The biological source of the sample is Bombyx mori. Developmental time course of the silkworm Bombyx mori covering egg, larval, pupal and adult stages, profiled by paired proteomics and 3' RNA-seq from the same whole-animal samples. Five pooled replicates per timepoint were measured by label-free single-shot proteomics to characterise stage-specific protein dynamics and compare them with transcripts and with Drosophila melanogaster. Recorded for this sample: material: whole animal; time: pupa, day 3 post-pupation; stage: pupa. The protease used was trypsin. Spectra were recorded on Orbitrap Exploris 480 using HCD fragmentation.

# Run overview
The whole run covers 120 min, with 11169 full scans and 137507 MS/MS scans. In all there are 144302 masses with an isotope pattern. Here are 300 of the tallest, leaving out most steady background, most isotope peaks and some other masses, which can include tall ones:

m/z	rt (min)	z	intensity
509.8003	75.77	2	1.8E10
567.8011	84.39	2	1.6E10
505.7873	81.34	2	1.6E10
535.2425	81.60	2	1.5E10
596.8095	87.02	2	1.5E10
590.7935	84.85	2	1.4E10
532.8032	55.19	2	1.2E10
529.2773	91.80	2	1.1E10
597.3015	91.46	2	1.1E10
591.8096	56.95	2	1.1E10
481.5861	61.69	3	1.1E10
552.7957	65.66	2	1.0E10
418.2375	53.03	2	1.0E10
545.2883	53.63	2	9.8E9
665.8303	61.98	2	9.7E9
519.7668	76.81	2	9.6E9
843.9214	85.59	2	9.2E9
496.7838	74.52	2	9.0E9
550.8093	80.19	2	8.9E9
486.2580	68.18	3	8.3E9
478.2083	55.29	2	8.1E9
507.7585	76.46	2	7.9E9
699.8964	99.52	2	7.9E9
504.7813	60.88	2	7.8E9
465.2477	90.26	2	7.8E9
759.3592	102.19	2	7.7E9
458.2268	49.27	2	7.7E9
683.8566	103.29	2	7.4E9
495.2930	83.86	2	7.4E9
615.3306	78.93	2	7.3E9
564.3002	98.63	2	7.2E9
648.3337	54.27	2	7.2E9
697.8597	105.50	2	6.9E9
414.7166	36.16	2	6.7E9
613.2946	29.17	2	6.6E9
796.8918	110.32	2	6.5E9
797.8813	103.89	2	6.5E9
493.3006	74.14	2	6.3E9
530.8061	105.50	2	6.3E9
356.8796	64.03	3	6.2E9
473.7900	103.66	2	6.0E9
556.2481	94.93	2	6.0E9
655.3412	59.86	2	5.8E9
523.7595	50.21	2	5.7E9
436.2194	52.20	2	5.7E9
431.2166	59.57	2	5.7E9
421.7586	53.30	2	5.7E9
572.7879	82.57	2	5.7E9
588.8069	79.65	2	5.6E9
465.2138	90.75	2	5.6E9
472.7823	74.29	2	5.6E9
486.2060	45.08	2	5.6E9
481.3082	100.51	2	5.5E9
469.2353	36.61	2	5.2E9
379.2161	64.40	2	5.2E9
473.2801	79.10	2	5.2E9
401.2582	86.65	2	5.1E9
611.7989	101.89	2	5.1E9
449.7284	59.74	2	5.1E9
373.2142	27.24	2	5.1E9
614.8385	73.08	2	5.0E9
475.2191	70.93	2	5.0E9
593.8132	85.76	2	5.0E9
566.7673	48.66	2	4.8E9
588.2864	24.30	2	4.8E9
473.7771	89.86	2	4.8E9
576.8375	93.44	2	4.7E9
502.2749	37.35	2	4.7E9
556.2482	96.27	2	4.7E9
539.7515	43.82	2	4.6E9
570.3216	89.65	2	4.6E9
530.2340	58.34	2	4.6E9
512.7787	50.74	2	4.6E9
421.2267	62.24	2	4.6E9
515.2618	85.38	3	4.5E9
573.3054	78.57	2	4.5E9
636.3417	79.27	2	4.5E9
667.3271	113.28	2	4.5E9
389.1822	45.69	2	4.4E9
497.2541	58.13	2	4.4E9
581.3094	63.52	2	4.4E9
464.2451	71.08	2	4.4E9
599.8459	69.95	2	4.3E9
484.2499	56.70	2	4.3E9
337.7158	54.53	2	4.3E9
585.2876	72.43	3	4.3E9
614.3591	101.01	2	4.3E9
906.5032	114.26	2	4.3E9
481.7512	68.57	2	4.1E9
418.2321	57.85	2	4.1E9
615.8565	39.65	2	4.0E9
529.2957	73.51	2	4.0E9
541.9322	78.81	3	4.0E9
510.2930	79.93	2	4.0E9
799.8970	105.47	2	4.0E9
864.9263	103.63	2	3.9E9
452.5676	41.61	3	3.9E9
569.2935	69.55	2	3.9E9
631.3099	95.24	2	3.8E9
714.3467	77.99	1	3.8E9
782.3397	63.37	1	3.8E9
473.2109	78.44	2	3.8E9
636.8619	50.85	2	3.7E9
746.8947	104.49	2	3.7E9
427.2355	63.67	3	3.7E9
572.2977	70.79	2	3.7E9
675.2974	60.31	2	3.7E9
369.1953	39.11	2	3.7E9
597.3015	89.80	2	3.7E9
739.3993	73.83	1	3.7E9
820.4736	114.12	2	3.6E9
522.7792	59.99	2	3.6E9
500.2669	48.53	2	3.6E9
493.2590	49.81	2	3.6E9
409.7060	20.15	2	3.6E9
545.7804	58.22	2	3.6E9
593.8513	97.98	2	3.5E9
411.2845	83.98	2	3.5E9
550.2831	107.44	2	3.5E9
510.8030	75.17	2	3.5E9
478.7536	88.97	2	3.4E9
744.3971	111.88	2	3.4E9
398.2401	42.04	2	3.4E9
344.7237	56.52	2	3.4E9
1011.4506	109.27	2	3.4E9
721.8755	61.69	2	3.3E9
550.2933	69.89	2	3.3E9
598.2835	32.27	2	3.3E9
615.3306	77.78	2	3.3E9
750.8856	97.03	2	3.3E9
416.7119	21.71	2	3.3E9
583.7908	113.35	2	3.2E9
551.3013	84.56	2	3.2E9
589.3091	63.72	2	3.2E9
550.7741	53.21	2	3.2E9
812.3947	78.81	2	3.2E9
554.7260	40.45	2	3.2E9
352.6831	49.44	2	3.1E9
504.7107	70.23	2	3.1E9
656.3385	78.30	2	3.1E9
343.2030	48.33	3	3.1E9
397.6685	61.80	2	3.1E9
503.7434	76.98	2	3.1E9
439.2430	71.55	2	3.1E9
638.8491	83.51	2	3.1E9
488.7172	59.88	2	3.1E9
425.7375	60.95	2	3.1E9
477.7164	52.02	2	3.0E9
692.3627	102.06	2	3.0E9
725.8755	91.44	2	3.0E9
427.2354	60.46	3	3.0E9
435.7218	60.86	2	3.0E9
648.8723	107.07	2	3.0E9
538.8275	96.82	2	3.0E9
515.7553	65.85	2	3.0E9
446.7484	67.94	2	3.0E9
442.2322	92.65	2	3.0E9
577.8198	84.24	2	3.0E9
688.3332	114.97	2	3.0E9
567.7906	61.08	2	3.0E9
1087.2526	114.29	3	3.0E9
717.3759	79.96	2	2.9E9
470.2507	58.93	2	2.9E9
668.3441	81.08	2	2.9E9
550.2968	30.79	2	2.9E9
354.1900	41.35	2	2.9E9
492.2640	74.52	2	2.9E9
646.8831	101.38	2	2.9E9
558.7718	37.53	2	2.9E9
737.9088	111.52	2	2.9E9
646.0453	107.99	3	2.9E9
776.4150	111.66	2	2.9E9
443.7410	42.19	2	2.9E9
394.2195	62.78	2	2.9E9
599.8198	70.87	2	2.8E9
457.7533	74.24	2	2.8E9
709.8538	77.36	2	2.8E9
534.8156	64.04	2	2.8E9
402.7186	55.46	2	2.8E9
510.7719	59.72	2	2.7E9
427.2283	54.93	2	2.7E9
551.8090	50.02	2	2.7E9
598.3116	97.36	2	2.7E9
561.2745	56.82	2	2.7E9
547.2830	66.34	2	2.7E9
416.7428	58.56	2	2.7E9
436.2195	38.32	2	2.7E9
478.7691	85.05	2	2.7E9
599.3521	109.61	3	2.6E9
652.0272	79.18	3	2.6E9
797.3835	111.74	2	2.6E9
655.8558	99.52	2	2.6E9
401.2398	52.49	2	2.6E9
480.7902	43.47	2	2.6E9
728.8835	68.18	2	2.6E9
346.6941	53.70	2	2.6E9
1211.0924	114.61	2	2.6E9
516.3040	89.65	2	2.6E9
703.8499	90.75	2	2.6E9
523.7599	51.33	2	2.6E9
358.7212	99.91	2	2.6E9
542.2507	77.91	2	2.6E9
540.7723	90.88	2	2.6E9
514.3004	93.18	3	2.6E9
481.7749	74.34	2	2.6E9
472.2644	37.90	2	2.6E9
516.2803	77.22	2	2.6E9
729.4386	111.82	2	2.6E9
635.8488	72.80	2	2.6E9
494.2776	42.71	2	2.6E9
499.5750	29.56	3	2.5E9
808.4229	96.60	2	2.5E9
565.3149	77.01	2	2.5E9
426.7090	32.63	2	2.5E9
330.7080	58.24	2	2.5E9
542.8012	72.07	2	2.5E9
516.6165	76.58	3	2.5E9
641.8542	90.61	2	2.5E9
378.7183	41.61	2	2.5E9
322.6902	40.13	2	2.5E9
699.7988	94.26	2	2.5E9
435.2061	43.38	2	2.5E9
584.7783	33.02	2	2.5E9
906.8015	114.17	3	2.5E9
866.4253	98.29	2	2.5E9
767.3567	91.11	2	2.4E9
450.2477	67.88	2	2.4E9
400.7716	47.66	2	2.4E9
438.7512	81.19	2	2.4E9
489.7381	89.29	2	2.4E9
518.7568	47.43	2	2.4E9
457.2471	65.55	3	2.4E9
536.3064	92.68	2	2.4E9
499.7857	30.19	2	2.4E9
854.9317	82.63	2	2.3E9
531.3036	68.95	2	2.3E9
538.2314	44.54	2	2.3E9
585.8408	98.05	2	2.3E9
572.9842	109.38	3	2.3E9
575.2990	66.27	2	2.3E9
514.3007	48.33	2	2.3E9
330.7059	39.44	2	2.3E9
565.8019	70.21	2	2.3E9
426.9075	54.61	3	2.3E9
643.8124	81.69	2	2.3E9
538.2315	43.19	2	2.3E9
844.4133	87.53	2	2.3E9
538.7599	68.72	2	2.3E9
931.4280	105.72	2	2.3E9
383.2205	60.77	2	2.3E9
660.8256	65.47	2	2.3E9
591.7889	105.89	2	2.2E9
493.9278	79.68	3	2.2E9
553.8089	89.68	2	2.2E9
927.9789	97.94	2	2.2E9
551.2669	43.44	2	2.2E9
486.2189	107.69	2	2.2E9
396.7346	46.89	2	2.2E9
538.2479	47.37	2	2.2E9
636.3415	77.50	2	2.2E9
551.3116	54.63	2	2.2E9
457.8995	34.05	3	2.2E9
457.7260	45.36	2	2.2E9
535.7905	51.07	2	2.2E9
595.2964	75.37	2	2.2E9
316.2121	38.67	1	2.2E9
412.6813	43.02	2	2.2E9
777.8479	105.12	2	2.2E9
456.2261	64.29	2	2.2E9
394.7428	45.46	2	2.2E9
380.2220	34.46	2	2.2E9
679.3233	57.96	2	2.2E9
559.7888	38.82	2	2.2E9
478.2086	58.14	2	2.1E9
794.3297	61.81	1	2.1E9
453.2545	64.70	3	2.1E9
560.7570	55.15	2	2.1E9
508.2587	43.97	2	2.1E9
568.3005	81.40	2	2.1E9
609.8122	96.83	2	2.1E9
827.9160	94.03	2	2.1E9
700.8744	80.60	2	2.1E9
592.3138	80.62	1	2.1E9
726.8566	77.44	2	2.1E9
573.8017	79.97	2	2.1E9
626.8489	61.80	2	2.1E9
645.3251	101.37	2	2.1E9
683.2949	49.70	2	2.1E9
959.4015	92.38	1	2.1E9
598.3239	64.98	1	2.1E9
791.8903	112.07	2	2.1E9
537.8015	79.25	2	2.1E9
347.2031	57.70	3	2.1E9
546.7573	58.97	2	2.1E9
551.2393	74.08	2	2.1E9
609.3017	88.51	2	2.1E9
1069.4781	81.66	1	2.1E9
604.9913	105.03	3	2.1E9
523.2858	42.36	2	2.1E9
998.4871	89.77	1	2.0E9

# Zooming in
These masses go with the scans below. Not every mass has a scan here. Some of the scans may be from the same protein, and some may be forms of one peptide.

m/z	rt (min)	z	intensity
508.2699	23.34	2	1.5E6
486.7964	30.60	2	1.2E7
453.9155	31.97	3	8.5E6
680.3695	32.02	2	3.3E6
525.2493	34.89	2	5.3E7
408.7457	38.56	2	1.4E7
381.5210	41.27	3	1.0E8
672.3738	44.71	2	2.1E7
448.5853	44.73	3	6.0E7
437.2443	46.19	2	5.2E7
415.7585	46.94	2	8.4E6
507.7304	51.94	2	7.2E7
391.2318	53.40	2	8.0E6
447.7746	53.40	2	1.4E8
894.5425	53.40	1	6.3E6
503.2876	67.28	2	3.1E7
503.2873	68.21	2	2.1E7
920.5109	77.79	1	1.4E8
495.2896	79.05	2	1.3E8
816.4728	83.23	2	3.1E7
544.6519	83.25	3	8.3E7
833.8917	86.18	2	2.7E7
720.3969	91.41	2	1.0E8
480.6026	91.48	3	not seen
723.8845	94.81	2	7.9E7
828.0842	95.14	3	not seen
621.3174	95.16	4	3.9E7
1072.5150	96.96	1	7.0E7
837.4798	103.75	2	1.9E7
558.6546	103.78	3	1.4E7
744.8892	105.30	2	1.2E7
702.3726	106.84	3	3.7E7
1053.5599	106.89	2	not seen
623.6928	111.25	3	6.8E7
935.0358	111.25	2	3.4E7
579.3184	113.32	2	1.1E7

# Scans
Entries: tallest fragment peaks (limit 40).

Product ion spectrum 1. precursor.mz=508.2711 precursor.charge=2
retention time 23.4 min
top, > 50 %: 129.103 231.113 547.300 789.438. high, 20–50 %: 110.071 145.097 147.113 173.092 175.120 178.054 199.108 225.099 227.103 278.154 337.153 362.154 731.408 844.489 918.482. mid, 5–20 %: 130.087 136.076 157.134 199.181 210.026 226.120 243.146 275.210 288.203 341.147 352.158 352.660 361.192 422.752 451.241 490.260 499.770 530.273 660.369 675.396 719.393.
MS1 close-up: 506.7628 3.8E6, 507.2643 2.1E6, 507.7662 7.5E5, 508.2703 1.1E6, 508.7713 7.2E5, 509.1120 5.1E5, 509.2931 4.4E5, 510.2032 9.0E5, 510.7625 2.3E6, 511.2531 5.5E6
Hits:
1. PENKPFQR 99%
From: Aminopeptidase (101743240, I3VR81)
Identified fragments: [(175.120, "y1"), (547.300, "y4"), (675.396, "y5"), (789.438, "y6"), (918.482, "y7"), (227.103, "b2"), (341.147, "b3"), (530.273, "y4-NH3"), (226.120, "b4-H2O^2"), (199.108, "a2")]

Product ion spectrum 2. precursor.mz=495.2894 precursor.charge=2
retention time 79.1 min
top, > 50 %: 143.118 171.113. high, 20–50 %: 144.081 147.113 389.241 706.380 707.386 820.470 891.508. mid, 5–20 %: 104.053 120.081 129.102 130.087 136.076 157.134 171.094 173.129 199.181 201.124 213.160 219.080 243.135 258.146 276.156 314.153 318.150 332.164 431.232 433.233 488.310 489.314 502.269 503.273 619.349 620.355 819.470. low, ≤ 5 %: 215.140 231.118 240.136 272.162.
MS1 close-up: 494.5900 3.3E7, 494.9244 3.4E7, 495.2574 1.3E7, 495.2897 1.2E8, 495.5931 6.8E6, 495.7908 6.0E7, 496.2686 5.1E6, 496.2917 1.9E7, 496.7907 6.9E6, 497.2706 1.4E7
Hits:
1. VALSMVLEK 99%
From: Aminopeptidase (101743240, I3VR81)
Identified fragments: [(147.113, "y1"), (276.156, "y2"), (389.241, "y3"), (488.310, "y4"), (619.349, "y5"), (706.380, "y6"), (819.470, "y7"), (171.113, "b2"), (502.269, "b5"), (129.102, "y1-H2O"), (130.087, "y1-NH3"), (258.146, "y2-H2O"), (143.118, "a2"), (173.129, "internal LS-CO"), (201.124, "internal LS"), (213.160, "internal VL"), (215.140, "internal LE-CO"), (219.080, "internal SM"), (231.118, "internal MV"), (243.135, "internal LE"), (272.162, "internal ALS"), (314.153, "internal LSM-H2O"), (318.150, "internal SMV"), (332.164, "internal LSM"), (431.232, "internal LSMV"), (104.053, "immonium M")]

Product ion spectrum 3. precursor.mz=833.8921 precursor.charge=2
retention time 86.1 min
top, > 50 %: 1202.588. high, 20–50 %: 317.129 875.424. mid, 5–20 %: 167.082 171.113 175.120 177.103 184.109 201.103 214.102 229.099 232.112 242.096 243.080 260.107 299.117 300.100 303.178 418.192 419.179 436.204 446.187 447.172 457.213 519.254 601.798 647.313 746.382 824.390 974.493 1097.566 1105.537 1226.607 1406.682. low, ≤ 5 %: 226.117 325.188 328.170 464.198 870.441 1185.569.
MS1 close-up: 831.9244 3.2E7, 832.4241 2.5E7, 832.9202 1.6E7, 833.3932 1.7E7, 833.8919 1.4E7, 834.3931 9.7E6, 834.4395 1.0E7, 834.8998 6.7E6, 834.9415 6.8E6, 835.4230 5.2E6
Hits:
1. QMGFPMVEVQSEQR selected as M+1 99%
From: Aminopeptidase (101743240, I3VR81)
Identified fragments: [(175.120, "y1"), (303.178, "y2"), (519.254, "y4"), (647.313, "y5"), (746.382, "y6"), (875.424, "y7"), (974.493, "y8"), (1105.537, "y9"), (1202.588, "y10"), (601.798, "y10^2"), (1406.682, "y12"), (260.107, "b2"), (317.129, "b3"), (464.198, "b4"), (1185.569, "y10-NH3"), (242.096, "b2-H2O"), (243.080, "b2-NH3"), (299.117, "b3-H2O"), (300.100, "b3-NH3"), (446.187, "b4-H2O"), (447.172, "b4-NH3"), (232.112, "a2"), (436.204, "a4"), (824.390, "p-H2O^2"), (328.170, "internal PMV"), (457.213, "internal PMVE")]

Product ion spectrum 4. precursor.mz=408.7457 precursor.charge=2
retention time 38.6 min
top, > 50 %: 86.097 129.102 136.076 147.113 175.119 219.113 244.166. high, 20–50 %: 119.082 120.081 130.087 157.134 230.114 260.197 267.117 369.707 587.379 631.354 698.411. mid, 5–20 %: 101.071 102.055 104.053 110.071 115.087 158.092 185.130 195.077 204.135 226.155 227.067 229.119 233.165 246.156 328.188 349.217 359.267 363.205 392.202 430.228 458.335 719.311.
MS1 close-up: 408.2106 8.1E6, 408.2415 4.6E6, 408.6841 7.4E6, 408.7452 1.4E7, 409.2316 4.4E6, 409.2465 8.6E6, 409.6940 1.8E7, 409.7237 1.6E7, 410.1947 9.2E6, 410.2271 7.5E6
Hits:
1. TQEVVLK 99%
From: Aminopeptidase (101743240, I3VR81)
Identified fragments: [(147.113, "y1"), (260.197, "y2"), (359.267, "y3"), (458.335, "y4"), (587.379, "y5"), (230.114, "b2"), (129.102, "y1-H2O"), (130.087, "y1-NH3"), (698.411, "y6-NH3"), (349.217, "y6-H2O^2"), (328.188, "internal EVV"), (86.097, "immonium L/I"), (101.071, "immonium Q"), (102.055, "immonium E")]

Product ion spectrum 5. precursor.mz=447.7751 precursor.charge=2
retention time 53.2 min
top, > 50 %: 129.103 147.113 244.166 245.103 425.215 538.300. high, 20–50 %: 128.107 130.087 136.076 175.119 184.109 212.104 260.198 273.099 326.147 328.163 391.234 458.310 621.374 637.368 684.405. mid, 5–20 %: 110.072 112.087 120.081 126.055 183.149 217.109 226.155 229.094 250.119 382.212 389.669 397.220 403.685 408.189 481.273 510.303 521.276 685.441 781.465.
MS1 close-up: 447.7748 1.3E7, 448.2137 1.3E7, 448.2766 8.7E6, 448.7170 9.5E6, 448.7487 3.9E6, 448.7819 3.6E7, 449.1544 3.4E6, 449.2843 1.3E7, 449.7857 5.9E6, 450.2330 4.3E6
Hits:
1. LPNNVIPK 99%
From: Aminopeptidase (101743240, I3VR81)
Identified fragments: [(147.113, "y1"), (244.166, "y2"), (684.405, "y6"), (781.465, "y7"), (391.234, "y7^2"), (538.300, "b5"), (129.103, "y1-H2O"), (130.087, "y1-NH3"), (226.155, "y2-H2O"), (521.276, "b5-NH3"), (183.149, "a2"), (510.303, "a5"), (326.147, "internal PNN"), (328.163, "internal NNV"), (425.215, "internal PNNV")]

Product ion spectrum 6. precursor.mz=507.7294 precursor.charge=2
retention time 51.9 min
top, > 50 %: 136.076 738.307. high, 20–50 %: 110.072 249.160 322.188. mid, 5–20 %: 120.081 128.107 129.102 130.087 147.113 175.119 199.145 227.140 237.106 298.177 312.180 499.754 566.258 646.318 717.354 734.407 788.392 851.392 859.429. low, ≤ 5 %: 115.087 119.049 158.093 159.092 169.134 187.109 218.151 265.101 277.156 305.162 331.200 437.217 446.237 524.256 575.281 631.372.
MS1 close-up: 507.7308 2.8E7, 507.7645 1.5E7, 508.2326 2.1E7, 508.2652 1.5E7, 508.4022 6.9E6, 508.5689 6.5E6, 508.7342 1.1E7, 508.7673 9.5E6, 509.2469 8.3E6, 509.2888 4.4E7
Hits:
1. YIGDEDFR 95%
From: Aminopeptidase (101743240, I3VR81)
Identified fragments: [(175.119, "y1"), (322.188, "y2"), (437.217, "y3"), (566.258, "y4"), (738.307, "y6"), (851.392, "y7"), (277.156, "b2"), (158.093, "y1-NH3"), (305.162, "y2-NH3"), (249.160, "a2"), (120.081, "immonium F"), (136.076, "immonium Y")]

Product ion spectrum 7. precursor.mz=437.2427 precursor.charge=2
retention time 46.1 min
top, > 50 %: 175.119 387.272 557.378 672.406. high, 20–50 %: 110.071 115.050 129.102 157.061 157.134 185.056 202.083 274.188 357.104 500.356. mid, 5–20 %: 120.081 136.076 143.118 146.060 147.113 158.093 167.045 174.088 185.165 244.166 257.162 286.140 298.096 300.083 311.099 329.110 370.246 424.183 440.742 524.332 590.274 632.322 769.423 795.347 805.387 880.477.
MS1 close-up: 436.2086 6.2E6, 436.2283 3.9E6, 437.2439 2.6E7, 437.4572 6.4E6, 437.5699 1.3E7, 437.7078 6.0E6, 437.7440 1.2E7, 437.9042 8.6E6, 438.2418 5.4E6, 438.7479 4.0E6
Hits:
1. SNDGILVR 99%
From: Aminopeptidase (101743240, I3VR81)
Identified fragments: [(175.119, "y1"), (274.188, "y2"), (387.272, "y3"), (500.356, "y4"), (557.378, "y5"), (672.406, "y6"), (202.083, "b2"), (158.093, "y1-NH3"), (257.162, "y2-NH3"), (370.246, "y3-NH3"), (769.423, "y7-NH3"), (185.056, "b2-NH3"), (300.083, "b3-NH3"), (357.104, "b4-NH3"), (174.088, "a2"), (286.140, "internal DGI")]

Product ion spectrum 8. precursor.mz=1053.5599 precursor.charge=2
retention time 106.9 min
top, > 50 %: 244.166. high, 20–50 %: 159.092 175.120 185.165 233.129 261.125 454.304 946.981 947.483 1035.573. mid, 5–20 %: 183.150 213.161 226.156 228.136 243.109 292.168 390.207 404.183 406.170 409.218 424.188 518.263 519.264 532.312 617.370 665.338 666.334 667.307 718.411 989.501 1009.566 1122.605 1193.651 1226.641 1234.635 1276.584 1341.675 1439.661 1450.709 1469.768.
Hits:
1. VLPYYKDYFDIAYPLPK selected as M+1 90%
From: Aminopeptidase (101743240, I3VR81)
Identified fragments: [(244.166, "y2"), (454.304, "y4"), (617.370, "y5"), (1226.641, "y10"), (1341.675, "y11"), (1469.768, "y12"), (946.981, "y15^2"), (213.161, "b2"), (226.156, "y2-H2O"), (185.165, "a2"), (424.188, "internal PYY"), (667.307, "internal PYYKD"), (947.483, "y15^2+i")]

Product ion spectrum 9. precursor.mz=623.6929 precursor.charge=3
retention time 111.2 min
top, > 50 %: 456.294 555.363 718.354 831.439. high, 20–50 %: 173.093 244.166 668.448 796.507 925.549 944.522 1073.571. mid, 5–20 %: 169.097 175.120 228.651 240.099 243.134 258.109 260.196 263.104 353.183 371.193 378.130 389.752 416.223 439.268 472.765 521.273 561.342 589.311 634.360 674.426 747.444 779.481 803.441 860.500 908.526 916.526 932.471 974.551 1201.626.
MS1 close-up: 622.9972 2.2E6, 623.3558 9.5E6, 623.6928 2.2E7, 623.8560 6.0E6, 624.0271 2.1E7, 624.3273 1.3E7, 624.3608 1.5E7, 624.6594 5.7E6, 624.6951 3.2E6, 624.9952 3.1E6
Hits:
1. TRYPAELLEQLVPAIR 99%
From: Aminopeptidase (101743240, I3VR81)
Identified fragments: [(175.120, "y1"), (456.294, "y4"), (228.651, "y4^2"), (555.363, "y5"), (668.448, "y6"), (796.507, "y7"), (925.549, "y8"), (589.311, "b5"), (718.354, "b6"), (831.439, "b7"), (416.223, "b7^2"), (944.522, "b8"), (472.765, "b8^2"), (1073.571, "b9"), (1201.626, "b10"), (439.268, "y4-NH3"), (779.481, "y7-NH3"), (908.526, "y8-NH3"), (803.441, "a7"), (916.526, "a8"), (169.097, "internal PA"), (240.099, "internal EQ-H2O"), (243.134, "internal EL"), (258.109, "internal EQ"), (353.183, "internal LEQ-H2O"), (371.193, "internal LEQ")]
Likely also present: TAVNWLAFVPK, 2+, precursor 623.35. Ions: b2 173.093, y2 244.166, y5 561.342, y6 674.426, y7 860.500, y8 974.551

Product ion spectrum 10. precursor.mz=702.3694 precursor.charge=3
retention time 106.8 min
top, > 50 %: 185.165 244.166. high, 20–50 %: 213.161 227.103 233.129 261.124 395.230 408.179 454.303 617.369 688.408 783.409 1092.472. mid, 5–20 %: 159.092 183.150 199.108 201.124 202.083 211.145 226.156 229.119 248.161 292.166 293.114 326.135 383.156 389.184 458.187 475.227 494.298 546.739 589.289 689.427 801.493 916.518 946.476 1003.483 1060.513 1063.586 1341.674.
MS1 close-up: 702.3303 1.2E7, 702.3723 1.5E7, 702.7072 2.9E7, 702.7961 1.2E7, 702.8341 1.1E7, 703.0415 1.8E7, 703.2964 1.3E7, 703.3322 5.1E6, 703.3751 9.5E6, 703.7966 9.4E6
Hits:
1. VLPYYKDYFDIAYPLPK 99%
From: Aminopeptidase (101743240, I3VR81)
Identified fragments: [(244.166, "y2"), (454.303, "y4"), (617.369, "y5"), (688.408, "y6"), (801.493, "y7"), (916.518, "y8"), (1063.586, "y9"), (1341.674, "y11"), (213.161, "b2"), (226.156, "y2-H2O"), (185.165, "a2"), (183.150, "internal LP-CO"), (201.124, "internal DI-CO"), (211.145, "internal LP"), (229.119, "internal DI"), (233.129, "internal PY-CO"), (261.124, "internal PY"), (292.166, "internal YK")]

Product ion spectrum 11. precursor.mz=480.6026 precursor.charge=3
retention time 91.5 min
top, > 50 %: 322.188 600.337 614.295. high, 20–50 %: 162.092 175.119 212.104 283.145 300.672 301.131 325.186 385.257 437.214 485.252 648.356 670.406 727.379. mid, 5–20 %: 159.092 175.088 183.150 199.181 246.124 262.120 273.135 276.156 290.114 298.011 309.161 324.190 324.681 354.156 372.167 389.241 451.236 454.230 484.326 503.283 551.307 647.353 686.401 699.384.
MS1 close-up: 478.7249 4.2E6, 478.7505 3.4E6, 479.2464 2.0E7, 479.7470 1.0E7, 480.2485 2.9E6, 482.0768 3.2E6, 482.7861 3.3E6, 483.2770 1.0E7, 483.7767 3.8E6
Hits:
1. HYALELIPNLEK 99%
From: Aminopeptidase (101743240, I3VR81)
Identified fragments: [(276.156, "y2"), (389.241, "y3"), (503.283, "y4"), (600.337, "y5"), (300.672, "y5^2"), (301.131, "b2"), (372.167, "b3"), (485.252, "b4"), (614.295, "b5"), (727.379, "b6"), (647.353, "b11^2"), (354.156, "b3-H2O"), (273.135, "a2"), (699.384, "a6"), (325.186, "internal IPN"), (454.230, "internal PNLE")]

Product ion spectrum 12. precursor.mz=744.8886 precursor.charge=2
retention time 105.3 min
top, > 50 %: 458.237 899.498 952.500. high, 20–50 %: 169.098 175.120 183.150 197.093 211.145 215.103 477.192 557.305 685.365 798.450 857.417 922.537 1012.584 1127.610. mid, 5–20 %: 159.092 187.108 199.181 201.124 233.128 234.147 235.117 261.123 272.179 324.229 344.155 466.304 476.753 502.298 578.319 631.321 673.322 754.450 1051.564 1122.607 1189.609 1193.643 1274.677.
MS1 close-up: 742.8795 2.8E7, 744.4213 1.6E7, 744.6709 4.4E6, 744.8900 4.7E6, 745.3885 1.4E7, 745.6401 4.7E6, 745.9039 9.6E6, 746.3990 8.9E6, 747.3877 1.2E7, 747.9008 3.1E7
Hits:
1. (ac)-ATFDITLQVPADR 85%
From: Aminopeptidase (101743240, I3VR81)
Identified fragments: [(175.120, "y1"), (458.237, "y4"), (557.305, "y5"), (685.365, "y6"), (798.450, "y7"), (899.498, "y8"), (1012.584, "y9"), (1127.610, "y10"), (1274.677, "y11"), (215.103, "b2"), (197.093, "b2-H2O"), (673.322, "b6-H2O"), (187.108, "a2"), (169.098, "internal PA")]

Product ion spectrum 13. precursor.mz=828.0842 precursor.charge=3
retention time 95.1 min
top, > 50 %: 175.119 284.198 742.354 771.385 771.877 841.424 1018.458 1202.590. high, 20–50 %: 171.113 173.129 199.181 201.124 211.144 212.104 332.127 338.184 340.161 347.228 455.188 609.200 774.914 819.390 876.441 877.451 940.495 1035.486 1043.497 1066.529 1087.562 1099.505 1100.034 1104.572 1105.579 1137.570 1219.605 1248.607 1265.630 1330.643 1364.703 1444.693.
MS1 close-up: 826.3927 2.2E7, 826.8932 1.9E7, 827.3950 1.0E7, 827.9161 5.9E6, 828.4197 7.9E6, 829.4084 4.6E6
Hits:
1. LGLLDDC(cam)FALVQAGHTHTADSLK 90%
From: Aminopeptidase (101743240, I3VR81)
Identified fragments: [(347.228, "y3"), (1066.529, "y10"), (1137.570, "y11"), (1265.630, "y12"), (1364.703, "y13"), (774.914, "y15^2"), (1043.497, "y19^2"), (1100.034, "y20^2"), (771.385, "y21^3"), (171.113, "b2"), (284.198, "b3"), (1248.607, "y12-NH3"), (340.161, "internal THT")]
Likely also present: IPNQDFVVFQEYR, 2+, precursor 827.92. Ions: y1 175.119, b2 211.144, y2 338.184, y5 742.354, y6 841.424, y7 940.495, y8 1087.562, y9 1202.590, y10 1330.643, y11 1444.693

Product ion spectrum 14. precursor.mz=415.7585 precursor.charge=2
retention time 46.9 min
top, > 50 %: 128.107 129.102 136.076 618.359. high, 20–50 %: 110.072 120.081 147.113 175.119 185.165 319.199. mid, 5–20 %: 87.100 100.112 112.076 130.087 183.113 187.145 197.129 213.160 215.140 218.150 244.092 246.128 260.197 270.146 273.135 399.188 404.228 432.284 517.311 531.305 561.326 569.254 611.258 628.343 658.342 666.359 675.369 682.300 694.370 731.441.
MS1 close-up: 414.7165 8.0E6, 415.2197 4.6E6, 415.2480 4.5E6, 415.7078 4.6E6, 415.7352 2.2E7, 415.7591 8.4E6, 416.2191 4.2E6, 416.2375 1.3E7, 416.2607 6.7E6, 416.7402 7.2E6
Hits:
1. VLTLTQR 99%
From: Aminopeptidase (101743240, I3VR81)
Identified fragments: [(175.119, "y1"), (404.228, "y3"), (517.311, "y4"), (618.359, "y5"), (731.441, "y6"), (213.160, "b2"), (185.165, "a2")]

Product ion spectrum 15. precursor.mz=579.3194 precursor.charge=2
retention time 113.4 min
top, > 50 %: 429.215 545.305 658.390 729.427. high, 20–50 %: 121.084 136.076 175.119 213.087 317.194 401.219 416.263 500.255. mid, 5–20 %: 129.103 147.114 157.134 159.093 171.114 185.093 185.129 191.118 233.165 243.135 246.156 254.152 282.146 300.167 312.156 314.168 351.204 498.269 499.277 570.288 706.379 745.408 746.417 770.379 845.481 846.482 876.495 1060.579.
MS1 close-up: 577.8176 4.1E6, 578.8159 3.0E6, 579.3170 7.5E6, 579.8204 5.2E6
Hits:
1. (pyro)-QGLFALEVAAR 99%
From: Aminopeptidase (101743240, I3VR81)
Identified fragments: [(175.119, "y1"), (246.156, "y2"), (317.194, "y3"), (416.263, "y4"), (545.305, "y5"), (658.390, "y6"), (729.427, "y7"), (876.495, "y8"), (282.146, "b3"), (429.215, "b4"), (500.255, "b5"), (300.167, "y3-NH3"), (254.152, "a3"), (401.219, "a4"), (157.134, "internal AL-CO"), (171.114, "internal GL"), (185.129, "internal AL"), (243.135, "internal LE")]

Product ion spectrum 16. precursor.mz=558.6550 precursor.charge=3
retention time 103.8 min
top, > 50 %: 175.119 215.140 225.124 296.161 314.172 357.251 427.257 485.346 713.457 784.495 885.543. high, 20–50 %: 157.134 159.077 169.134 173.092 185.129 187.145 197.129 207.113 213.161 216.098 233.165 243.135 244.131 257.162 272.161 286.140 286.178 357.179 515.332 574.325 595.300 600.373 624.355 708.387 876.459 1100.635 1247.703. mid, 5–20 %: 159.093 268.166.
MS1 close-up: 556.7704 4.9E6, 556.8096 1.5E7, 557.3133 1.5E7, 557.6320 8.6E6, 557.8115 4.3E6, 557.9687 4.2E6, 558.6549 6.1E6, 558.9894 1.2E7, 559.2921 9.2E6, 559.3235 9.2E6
Hits:
1. (ac)-LSALFSQTALDKPLK 90%
From: Aminopeptidase (101743240, I3VR81)
Identified fragments: [(357.251, "y3"), (485.346, "y4"), (600.373, "y5"), (713.457, "y6"), (784.495, "y7"), (885.543, "y8"), (1100.635, "y10"), (1247.703, "y11"), (624.355, "y11^2"), (243.135, "b2"), (314.172, "b3"), (427.257, "b4"), (574.325, "b5"), (225.124, "b2-H2O"), (296.161, "b3-H2O"), (215.140, "a2"), (286.178, "a3"), (157.134, "internal AL-CO"), (159.077, "internal SA"), (173.092, "internal TA"), (185.129, "internal AL"), (216.098, "internal SQ"), (244.131, "internal DK"), (272.161, "internal SAL")]

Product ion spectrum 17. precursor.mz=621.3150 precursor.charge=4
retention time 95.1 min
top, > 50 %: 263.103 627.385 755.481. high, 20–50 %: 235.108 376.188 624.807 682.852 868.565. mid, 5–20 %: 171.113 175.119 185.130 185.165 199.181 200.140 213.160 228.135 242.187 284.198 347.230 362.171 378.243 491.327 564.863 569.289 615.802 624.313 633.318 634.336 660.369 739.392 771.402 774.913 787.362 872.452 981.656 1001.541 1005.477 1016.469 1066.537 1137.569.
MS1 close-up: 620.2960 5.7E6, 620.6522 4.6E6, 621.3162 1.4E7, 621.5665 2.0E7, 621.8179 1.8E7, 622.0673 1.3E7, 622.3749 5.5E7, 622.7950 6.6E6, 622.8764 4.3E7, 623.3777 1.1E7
Same neutral mass as scan 13, at another charge and at about the same time. Recurring here: that scan's b2, b3, y3, y10, y11 and y15^2.
Hits:
1. LGLLDDC(cam)FALVQAGHTHTADSLK 99%
From: Aminopeptidase (101743240, I3VR81)
Identified fragments: [(347.230, "y3"), (771.402, "y7"), (872.452, "y8"), (1066.537, "y10"), (1137.569, "y11"), (569.289, "y11^2"), (633.318, "y12^2"), (682.852, "y13^2"), (739.392, "y14^2"), (774.913, "y15^2"), (171.113, "b2"), (284.198, "b3"), (787.362, "b7"), (1005.477, "b9"), (242.187, "y2-H2O"), (624.313, "y12-H2O^2"), (624.807, "y12-NH3^2")]

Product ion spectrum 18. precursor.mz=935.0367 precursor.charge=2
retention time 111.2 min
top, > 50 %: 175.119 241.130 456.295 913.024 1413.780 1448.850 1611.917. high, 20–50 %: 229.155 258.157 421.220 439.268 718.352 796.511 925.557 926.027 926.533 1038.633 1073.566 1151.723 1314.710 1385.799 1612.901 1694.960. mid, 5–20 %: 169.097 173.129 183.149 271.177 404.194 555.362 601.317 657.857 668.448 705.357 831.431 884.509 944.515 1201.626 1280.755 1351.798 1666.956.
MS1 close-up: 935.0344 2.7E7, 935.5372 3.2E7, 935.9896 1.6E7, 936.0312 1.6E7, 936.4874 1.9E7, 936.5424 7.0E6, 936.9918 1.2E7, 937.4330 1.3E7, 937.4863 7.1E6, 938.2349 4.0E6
The same neutral mass as scan 9, in a different charge state and at about the same time. The peaks in common include that scan's b9, b10, y1, y4, y5, y6, y7 and y8.
Hits:
1. TRYPAELLEQLVPAIR 99%
From: Aminopeptidase (101743240, I3VR81)
Identified fragments: [(175.119, "y1"), (456.295, "y4"), (555.362, "y5"), (668.448, "y6"), (796.511, "y7"), (925.557, "y8"), (1038.633, "y9"), (1151.723, "y10"), (1280.755, "y11"), (1351.798, "y12"), (1448.850, "y13"), (1611.917, "y14"), (884.509, "y15^2"), (258.157, "b2"), (421.220, "b3"), (718.352, "b6"), (831.431, "b7"), (944.515, "b8"), (1073.566, "b9"), (1201.626, "b10"), (601.317, "b10^2"), (1314.710, "b11"), (657.857, "b11^2"), (1413.780, "b12"), (1694.960, "b15"), (271.177, "y2-NH3"), (439.268, "y4-NH3"), (241.130, "b2-NH3"), (404.194, "b3-NH3"), (1666.956, "a15"), (926.027, "p-H2O^2"), (169.097, "internal PA"), (926.533, "p-H2O^2+i")]

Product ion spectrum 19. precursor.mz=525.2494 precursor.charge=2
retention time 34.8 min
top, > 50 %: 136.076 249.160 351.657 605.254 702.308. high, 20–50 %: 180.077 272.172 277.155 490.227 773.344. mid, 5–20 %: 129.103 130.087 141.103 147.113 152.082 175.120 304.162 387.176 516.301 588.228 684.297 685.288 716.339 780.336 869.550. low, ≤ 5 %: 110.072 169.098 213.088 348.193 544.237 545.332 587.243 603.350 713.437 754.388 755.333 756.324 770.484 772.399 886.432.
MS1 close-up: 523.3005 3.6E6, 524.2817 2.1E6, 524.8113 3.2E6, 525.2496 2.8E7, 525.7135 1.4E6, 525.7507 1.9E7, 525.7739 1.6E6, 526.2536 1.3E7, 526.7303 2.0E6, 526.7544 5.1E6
Hits:
1. YIAPN(deam)GEER 99%
From: Aminopeptidase (101743240, I3VR81)
Identified fragments: [(175.120, "y1"), (304.162, "y2"), (490.227, "y4"), (605.254, "y5"), (702.308, "y6"), (351.657, "y6^2"), (773.344, "y7"), (387.176, "y7^2"), (886.432, "y8"), (277.155, "b2"), (348.193, "b3"), (587.243, "y5-H2O"), (588.228, "y5-NH3"), (684.297, "y6-H2O"), (685.288, "y6-NH3"), (755.333, "y7-H2O"), (756.324, "y7-NH3"), (249.160, "a2"), (141.103, "internal AP-CO"), (169.098, "internal AP"), (213.088, "internal PN(deam)"), (136.076, "immonium Y")]

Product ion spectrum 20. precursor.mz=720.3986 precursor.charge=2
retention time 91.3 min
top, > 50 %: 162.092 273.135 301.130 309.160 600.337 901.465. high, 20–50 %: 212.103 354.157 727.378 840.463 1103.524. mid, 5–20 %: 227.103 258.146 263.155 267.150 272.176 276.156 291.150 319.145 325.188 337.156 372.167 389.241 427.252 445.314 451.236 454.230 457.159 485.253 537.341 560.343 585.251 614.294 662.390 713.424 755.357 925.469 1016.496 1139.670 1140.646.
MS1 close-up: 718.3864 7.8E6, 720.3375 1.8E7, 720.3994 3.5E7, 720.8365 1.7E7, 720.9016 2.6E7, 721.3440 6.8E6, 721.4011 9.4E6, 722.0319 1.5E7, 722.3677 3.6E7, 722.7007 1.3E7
Same neutral mass as scan 11, in a different charge state and at about the same time. Shared peaks include scan 11's b2, b3, b4, b5, b6, y2, y3 and y5.
Hits:
1. HYALELIPNLEK 99%
From: Aminopeptidase (101743240, I3VR81)
Identified fragments: [(276.156, "y2"), (389.241, "y3"), (600.337, "y5"), (713.424, "y6"), (1139.670, "y10"), (301.130, "b2"), (372.167, "b3"), (485.253, "b4"), (614.294, "b5"), (727.378, "b6"), (840.463, "b7"), (258.146, "y2-H2O"), (354.157, "b3-H2O"), (273.135, "a2"), (325.188, "internal IPN"), (454.230, "internal PNLE")]

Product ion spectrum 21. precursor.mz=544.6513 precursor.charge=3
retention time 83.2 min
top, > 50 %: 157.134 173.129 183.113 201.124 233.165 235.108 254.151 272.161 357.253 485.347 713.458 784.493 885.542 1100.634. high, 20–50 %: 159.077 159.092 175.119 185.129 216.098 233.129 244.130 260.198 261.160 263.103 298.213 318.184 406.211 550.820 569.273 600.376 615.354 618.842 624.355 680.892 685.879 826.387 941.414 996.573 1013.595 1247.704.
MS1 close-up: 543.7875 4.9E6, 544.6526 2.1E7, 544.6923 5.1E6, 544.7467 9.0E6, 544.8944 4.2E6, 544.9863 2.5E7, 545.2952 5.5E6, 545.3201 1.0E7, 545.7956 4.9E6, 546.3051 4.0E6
Against scan 16, the neutral mass is about 42.01 Da lighter. The peaks in common include that scan's y4, y5, y6, y7, y8, y10, y11 and y11^2. Moved by the same mass: that scan's b2 to 201.124, b3 to 272.161.
Hits:
1. LSALFSQTALDKPLK 99%
From: Aminopeptidase (101743240, I3VR81)
Identified fragments: [(260.198, "y2"), (357.253, "y3"), (485.347, "y4"), (600.376, "y5"), (713.458, "y6"), (784.493, "y7"), (885.542, "y8"), (1013.595, "y9"), (1100.634, "y10"), (550.820, "y10^2"), (1247.704, "y11"), (624.355, "y11^2"), (680.892, "y12^2"), (201.124, "b2"), (272.161, "b3"), (996.573, "y9-NH3"), (615.354, "y11-H2O^2"), (183.113, "b2-H2O"), (254.151, "b3-H2O"), (173.129, "a2"), (157.134, "internal AL-CO"), (159.077, "internal SA"), (185.129, "internal AL"), (216.098, "internal SQ"), (233.165, "internal LF-CO"), (235.108, "internal FS"), (244.130, "internal DK"), (261.160, "internal LF")]

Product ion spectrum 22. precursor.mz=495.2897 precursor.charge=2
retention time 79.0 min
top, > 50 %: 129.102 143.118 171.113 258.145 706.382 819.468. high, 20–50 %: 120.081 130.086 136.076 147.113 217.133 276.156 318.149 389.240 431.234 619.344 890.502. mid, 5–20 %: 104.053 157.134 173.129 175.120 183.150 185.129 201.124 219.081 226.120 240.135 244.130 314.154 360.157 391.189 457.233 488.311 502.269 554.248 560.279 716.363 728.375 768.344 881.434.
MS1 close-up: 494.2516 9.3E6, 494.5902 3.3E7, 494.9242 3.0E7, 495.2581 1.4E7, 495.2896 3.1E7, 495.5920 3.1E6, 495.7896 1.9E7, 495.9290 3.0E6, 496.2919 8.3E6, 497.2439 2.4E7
The same precursor as scan 2 and at about the same time. Recurring here: scan 2's b5, y1, y2, y3, y4, y5, y6 and y7.
Hits:
1. VALSMVLEK 99%
From: Aminopeptidase (101743240, I3VR81)
Identified fragments: [(147.113, "y1"), (276.156, "y2"), (389.240, "y3"), (488.311, "y4"), (619.344, "y5"), (706.382, "y6"), (819.468, "y7"), (890.502, "y8"), (171.113, "b2"), (502.269, "b5"), (129.102, "y1-H2O"), (130.086, "y1-NH3"), (258.145, "y2-H2O"), (143.118, "a2"), (157.134, "internal AL-CO"), (173.129, "internal LS-CO"), (185.129, "internal AL"), (201.124, "internal LS"), (219.081, "internal SM"), (318.149, "internal SMV"), (431.234, "internal LSMV"), (104.053, "immonium M")]

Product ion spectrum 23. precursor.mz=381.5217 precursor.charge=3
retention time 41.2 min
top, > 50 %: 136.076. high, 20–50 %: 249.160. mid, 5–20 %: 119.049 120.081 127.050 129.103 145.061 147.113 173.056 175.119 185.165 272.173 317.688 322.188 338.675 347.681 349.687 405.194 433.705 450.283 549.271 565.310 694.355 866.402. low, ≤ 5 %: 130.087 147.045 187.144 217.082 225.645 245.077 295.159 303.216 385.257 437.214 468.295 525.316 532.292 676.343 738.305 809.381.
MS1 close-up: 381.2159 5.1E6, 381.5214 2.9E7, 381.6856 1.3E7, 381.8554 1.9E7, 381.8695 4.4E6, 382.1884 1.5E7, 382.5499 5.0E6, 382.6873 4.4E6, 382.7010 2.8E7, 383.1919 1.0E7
Relative to scan 6, the neutral mass is about 128.10 Da heavier. Shifted by that mass: that scan's y1 to 303.216 (y2 here), y2 to 450.283 (y3 here), y3 to 565.310 (y4 here), y4 to 694.355 (y5 here), y6 to 866.402 (y7 here).
Hits:
1. YIGDEDFRK 99%
From: Aminopeptidase (101743240, I3VR81)
Identified fragments: [(147.113, "y1"), (303.216, "y2"), (450.283, "y3"), (225.645, "y3^2"), (565.310, "y4"), (694.355, "y5"), (347.681, "y5^2"), (809.381, "y6"), (405.194, "y6^2"), (866.402, "y7"), (433.705, "y7^2"), (129.103, "y1-H2O"), (130.087, "y1-NH3"), (676.343, "y5-H2O"), (338.675, "y5-H2O^2"), (249.160, "a2"), (145.061, "internal GD-CO"), (173.056, "internal GD"), (217.082, "internal DE-CO"), (245.077, "internal DE"), (120.081, "immonium F"), (136.076, "immonium Y")]

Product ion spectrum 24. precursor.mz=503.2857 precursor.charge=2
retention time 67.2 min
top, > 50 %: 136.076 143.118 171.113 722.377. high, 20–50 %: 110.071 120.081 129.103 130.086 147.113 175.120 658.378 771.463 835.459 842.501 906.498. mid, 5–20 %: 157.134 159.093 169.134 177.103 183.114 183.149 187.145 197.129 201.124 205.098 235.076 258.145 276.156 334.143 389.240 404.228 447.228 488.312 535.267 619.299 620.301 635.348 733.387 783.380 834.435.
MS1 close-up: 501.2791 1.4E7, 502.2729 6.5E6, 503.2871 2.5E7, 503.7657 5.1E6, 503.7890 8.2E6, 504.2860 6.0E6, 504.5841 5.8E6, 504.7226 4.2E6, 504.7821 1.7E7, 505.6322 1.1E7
Compared with scan 22, the neutral mass is about 15.99 Da heavier. Recurring here: that scan's b2, y1, y2, y3 and y4. Moved by the same mass: that scan's y5 to 635.348, y6 to 722.377, y7 to 835.459, y8 to 906.498.
Hits:
1. VALSM(ox)VLEK 99%
From: Aminopeptidase (101743240, I3VR81)
Identified fragments: [(147.113, "y1"), (276.156, "y2"), (389.240, "y3"), (488.312, "y4"), (635.348, "y5"), (722.377, "y6"), (835.459, "y7"), (906.498, "y8"), (171.113, "b2"), (129.103, "y1-H2O"), (130.086, "y1-NH3"), (258.145, "y2-H2O"), (658.378, "y6-CH4SO"), (771.463, "y7-CH4SO"), (842.501, "y8-CH4SO"), (143.118, "a2"), (183.114, "internal LS-H2O"), (201.124, "internal LS"), (235.076, "internal SM(ox)"), (334.143, "internal SM(ox)V"), (447.228, "internal LSM(ox)V")]

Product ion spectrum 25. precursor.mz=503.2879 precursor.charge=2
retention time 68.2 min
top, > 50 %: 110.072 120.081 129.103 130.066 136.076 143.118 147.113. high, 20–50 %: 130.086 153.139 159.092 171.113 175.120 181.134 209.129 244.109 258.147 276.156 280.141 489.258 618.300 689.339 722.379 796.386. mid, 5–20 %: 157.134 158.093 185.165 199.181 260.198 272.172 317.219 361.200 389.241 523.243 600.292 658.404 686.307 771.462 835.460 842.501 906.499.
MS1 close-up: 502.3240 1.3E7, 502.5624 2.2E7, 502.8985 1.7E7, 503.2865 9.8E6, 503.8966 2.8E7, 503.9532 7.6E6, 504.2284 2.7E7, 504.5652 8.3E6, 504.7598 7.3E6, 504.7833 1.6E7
Same precursor as scan 24. Shared peaks include that scan's b2, y1, y2, y3, y6, y7 and y8.
Hits:
1. VALSM(ox)VLEK 99%
From: Aminopeptidase (101743240, I3VR81)
Identified fragments: [(147.113, "y1"), (276.156, "y2"), (389.241, "y3"), (722.379, "y6"), (835.460, "y7"), (906.499, "y8"), (171.113, "b2"), (129.103, "y1-H2O"), (130.086, "y1-NH3"), (258.147, "y2-H2O"), (771.462, "y7-CH4SO"), (842.501, "y8-CH4SO"), (143.118, "a2")]

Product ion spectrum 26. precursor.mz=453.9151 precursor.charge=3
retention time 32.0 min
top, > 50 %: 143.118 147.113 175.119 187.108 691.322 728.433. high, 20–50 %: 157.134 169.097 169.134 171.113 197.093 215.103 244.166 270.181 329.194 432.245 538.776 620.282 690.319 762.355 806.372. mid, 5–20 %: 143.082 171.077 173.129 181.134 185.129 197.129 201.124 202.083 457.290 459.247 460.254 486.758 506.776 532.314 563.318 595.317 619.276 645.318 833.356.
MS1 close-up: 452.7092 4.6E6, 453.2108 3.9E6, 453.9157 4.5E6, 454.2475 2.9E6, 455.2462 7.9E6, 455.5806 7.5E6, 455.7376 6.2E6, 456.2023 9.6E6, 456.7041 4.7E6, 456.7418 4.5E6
Hits:
1. VALSNM(ox)PVKQEK 90%
From: Aminopeptidase (101743240, I3VR81)
Identified fragments: [(147.113, "y1"), (532.314, "y4"), (728.433, "y6"), (538.776, "y9^2"), (595.317, "y10^2"), (171.113, "b2"), (506.776, "y9-CH4SO^2"), (563.318, "y10-CH4SO^2"), (143.118, "a2")]

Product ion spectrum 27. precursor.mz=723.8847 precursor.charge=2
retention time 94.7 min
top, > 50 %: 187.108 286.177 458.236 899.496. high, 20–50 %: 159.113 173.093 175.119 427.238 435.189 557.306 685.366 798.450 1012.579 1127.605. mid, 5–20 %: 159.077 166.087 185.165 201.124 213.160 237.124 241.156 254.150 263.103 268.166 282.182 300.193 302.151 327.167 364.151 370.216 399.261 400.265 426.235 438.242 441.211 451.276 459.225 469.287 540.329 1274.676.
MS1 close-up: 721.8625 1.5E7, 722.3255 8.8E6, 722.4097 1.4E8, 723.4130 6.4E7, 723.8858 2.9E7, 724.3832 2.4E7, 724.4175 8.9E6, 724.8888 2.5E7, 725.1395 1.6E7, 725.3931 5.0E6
Relative to scan 12, the neutral mass is about 42.01 Da lighter. The peaks in common include that scan's y4, y5, y6, y7, y8, y9, y10 and y11. Shifted by that mass: scan 12's b2 to 173.093.
Hits:
1. ATFDITLQVPADR 99%
From: Aminopeptidase (101743240, I3VR81)
Identified fragments: [(175.119, "y1"), (458.236, "y4"), (557.306, "y5"), (685.366, "y6"), (798.450, "y7"), (899.496, "y8"), (1012.579, "y9"), (1127.605, "y10"), (1274.676, "y11"), (173.093, "b2"), (435.189, "b4"), (441.211, "y4-NH3"), (302.151, "b3-H2O"), (263.103, "internal FD"), (268.166, "internal VPA"), (364.151, "internal TFD")]

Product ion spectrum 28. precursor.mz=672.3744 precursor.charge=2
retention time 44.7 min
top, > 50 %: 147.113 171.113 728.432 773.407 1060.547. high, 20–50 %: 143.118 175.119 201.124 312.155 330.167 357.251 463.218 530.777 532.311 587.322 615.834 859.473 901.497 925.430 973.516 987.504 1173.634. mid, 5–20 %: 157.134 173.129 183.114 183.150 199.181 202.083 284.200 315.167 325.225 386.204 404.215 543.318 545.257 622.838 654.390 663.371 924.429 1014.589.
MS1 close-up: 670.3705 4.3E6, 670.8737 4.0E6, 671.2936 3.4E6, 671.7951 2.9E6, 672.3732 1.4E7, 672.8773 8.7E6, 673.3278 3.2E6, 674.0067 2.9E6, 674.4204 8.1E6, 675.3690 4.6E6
Compared with scan 26, the neutral mass is about 15.99 Da lighter. Shared peaks include scan 26's b2, y1, y4 and y6. Shifted by that mass, divided by the ion's charge: that scan's y9^2 to 530.777, y10^2 to 587.322.
Hits:
1. VALSNMPVKQEK 99%
From: Aminopeptidase (101743240, I3VR81)
Identified fragments: [(147.113, "y1"), (404.215, "y3"), (532.311, "y4"), (728.432, "y6"), (859.473, "y7"), (973.516, "y8"), (1060.547, "y9"), (530.777, "y9^2"), (1173.634, "y10"), (587.322, "y10^2"), (622.838, "y11^2"), (171.113, "b2"), (284.200, "b3"), (386.204, "y3-H2O"), (143.118, "a2"), (663.371, "p-H2O^2"), (173.129, "internal LS-CO"), (183.114, "internal LS-H2O"), (201.124, "internal LS"), (202.083, "internal SN"), (315.167, "internal LSN"), (325.225, "internal PVK")]

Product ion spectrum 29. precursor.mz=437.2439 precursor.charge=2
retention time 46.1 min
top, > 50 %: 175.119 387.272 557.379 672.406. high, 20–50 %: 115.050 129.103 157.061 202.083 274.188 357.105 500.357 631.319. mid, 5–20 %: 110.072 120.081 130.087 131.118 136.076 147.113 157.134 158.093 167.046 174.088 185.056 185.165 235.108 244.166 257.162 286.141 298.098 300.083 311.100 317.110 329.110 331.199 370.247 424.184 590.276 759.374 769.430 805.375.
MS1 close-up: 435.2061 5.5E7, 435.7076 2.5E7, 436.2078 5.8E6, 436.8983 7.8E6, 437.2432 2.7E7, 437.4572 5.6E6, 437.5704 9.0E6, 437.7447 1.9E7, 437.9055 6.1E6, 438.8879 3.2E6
The same precursor as scan 7 and at about the same time. The peaks in common include that scan's b2, y1, y2, y3, y4, y5 and y6.
Hits:
1. SNDGILVR 99%
From: Aminopeptidase (101743240, I3VR81)
Identified fragments: [(175.119, "y1"), (274.188, "y2"), (387.272, "y3"), (500.357, "y4"), (557.379, "y5"), (672.406, "y6"), (202.083, "b2"), (317.110, "b3"), (158.093, "y1-NH3"), (257.162, "y2-NH3"), (370.247, "y3-NH3"), (769.430, "y7-NH3"), (185.056, "b2-NH3"), (300.083, "b3-NH3"), (357.105, "b4-NH3"), (174.088, "a2"), (286.141, "internal DGI")]

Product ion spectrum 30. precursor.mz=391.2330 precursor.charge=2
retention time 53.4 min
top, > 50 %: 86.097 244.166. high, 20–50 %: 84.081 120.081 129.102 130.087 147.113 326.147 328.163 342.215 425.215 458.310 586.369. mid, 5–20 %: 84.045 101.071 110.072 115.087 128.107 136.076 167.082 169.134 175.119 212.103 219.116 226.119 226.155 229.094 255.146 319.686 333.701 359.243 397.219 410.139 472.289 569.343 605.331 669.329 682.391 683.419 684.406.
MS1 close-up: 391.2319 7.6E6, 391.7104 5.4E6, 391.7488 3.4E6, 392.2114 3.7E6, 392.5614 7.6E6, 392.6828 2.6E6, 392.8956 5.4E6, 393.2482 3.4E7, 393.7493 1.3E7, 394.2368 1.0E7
Relative to scan 5, this peptide measures about 113.08 Da lighter. The two peak together, so the shorter may have broken off the longer in the ion source. Recurring here: that scan's y1, y2 and y6. Shifted by that mass: that scan's b5 to 425.215 (b4 here).
Hits:
1. PNNVIPK 99%
From: Aminopeptidase (101743240, I3VR81)
Identified fragments: [(147.113, "y1"), (244.166, "y2"), (684.406, "y6"), (212.103, "b2"), (326.147, "b3"), (425.215, "b4"), (129.102, "y1-H2O"), (130.087, "y1-NH3"), (226.155, "y2-H2O"), (397.219, "a4"), (328.163, "internal NNV"), (84.081, "immonium K-NH3"), (86.097, "immonium L/I")]

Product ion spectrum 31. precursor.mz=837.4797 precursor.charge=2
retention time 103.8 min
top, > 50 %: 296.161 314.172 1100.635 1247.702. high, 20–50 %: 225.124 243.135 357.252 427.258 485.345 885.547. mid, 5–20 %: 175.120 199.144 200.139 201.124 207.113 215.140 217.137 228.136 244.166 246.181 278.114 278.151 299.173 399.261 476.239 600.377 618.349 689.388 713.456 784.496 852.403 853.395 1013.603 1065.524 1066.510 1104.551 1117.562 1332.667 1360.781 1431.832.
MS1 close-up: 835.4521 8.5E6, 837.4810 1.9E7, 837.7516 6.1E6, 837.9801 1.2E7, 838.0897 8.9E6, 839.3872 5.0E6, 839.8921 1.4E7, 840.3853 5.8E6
Same neutral mass as scan 16, at another charge and at about the same time. Recurring here: scan 16's y3, y4, y5, y6, y7, y8, y10 and y11.
Hits:
1. (ac)-LSALFSQTALDKPLK 85%
From: Aminopeptidase (101743240, I3VR81)
Identified fragments: [(357.252, "y3"), (485.345, "y4"), (600.377, "y5"), (713.456, "y6"), (784.496, "y7"), (885.547, "y8"), (1013.603, "y9"), (1100.635, "y10"), (1247.702, "y11"), (1360.781, "y12"), (1431.832, "y13"), (243.135, "b2"), (314.172, "b3"), (427.258, "b4"), (225.124, "b2-H2O"), (296.161, "b3-H2O"), (215.140, "a2"), (399.261, "a4")]

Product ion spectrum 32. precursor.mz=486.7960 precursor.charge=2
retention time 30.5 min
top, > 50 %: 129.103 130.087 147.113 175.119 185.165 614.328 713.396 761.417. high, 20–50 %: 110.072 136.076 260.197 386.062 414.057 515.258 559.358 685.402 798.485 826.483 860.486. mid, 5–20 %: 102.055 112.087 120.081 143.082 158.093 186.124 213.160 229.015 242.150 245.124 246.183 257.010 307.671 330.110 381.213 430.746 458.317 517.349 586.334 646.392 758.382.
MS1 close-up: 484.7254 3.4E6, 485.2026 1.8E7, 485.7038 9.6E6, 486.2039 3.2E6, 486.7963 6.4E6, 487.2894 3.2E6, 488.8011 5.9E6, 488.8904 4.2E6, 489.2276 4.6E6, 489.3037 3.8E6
Hits:
1. RTQEVVLK 75%
From: Aminopeptidase (101743240, I3VR81), if the peptide is right
Identified fragments: [(147.113, "y1"), (260.197, "y2"), (515.258, "b4"), (614.328, "b5"), (307.671, "b5^2"), (713.396, "b6"), (826.483, "b7"), (129.103, "y1-H2O"), (130.087, "y1-NH3"), (586.334, "a5"), (685.402, "a6"), (798.485, "a7"), (102.055, "immonium E"), (112.087, "immonium R-NH3")]

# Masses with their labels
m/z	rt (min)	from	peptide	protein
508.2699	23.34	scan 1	PENKPFQR	Aminopeptidase (I3VR81)
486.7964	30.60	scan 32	RTQEVVLK (uncertain)	Aminopeptidase (I3VR81), if the peptide is right
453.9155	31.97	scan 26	VALSNM(ox)PVKQEK	Aminopeptidase (I3VR81)
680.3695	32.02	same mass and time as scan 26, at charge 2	VALSNM(ox)PVKQEK	Aminopeptidase (I3VR81)
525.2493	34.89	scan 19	YIAPN(deam)GEER	Aminopeptidase (I3VR81)
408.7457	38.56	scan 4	TQEVVLK	Aminopeptidase (I3VR81)
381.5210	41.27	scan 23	YIGDEDFRK	Aminopeptidase (I3VR81)
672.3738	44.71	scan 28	VALSNMPVKQEK	Aminopeptidase (I3VR81)
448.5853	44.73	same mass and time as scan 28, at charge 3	VALSNMPVKQEK	Aminopeptidase (I3VR81)
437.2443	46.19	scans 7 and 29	SNDGILVR	Aminopeptidase (I3VR81)
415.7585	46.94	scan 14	VLTLTQR	Aminopeptidase (I3VR81)
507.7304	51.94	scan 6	YIGDEDFR	Aminopeptidase (I3VR81)
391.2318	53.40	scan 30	PNNVIPK	Aminopeptidase (I3VR81)
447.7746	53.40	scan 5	LPNNVIPK	Aminopeptidase (I3VR81)
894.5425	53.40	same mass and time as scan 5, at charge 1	LPNNVIPK	Aminopeptidase (I3VR81)
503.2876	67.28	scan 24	VALSM(ox)VLEK	Aminopeptidase (I3VR81)
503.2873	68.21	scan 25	VALSM(ox)VLEK	Aminopeptidase (I3VR81)
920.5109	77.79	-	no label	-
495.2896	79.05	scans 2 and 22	VALSMVLEK	Aminopeptidase (I3VR81)
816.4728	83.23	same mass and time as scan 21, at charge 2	LSALFSQTALDKPLK	Aminopeptidase (I3VR81)
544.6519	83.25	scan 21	LSALFSQTALDKPLK	Aminopeptidase (I3VR81)
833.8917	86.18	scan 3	QMGFPMVEVQSEQR selected as M+1	Aminopeptidase (I3VR81)
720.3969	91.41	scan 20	HYALELIPNLEK	Aminopeptidase (I3VR81)
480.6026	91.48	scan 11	HYALELIPNLEK	Aminopeptidase (I3VR81)
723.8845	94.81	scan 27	ATFDITLQVPADR	Aminopeptidase (I3VR81)
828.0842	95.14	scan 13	LGLLDDC(cam)FALVQAGHTHTADSLK	Aminopeptidase (I3VR81)
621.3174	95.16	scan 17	LGLLDDC(cam)FALVQAGHTHTADSLK	Aminopeptidase (I3VR81)
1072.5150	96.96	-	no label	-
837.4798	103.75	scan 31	(ac)-LSALFSQTALDKPLK	Aminopeptidase (I3VR81)
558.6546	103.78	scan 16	(ac)-LSALFSQTALDKPLK	Aminopeptidase (I3VR81)
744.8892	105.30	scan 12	(ac)-ATFDITLQVPADR	Aminopeptidase (I3VR81)
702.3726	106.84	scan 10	VLPYYKDYFDIAYPLPK	Aminopeptidase (I3VR81)
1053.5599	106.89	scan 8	VLPYYKDYFDIAYPLPK selected as M+1	Aminopeptidase (I3VR81)
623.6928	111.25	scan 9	TRYPAELLEQLVPAIR	Aminopeptidase (I3VR81)
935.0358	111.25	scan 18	TRYPAELLEQLVPAIR	Aminopeptidase (I3VR81)
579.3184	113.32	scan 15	(pyro)-QGLFALEVAAR	Aminopeptidase (I3VR81)

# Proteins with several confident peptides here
- Scans 1, 2, 3, 4, 5, 6, 7, 8, 9, 10, 11, 12, 13, 14, 15, 16, 17, 18, 19, 20, 21, 22, 23, 24, 25, 26, 27, 28, 29, 30 and 31: 19 peptides of Aminopeptidase (101743240, I3VR81). These scans cover residues 81-108, 201-209, 235-259, 294-301, 311-338, 485-493, 534-547, 552-558, 587-595, 597-603, 623-638, 648-670 and 694-708 of its 944 residues. Scan 32 may belong here too.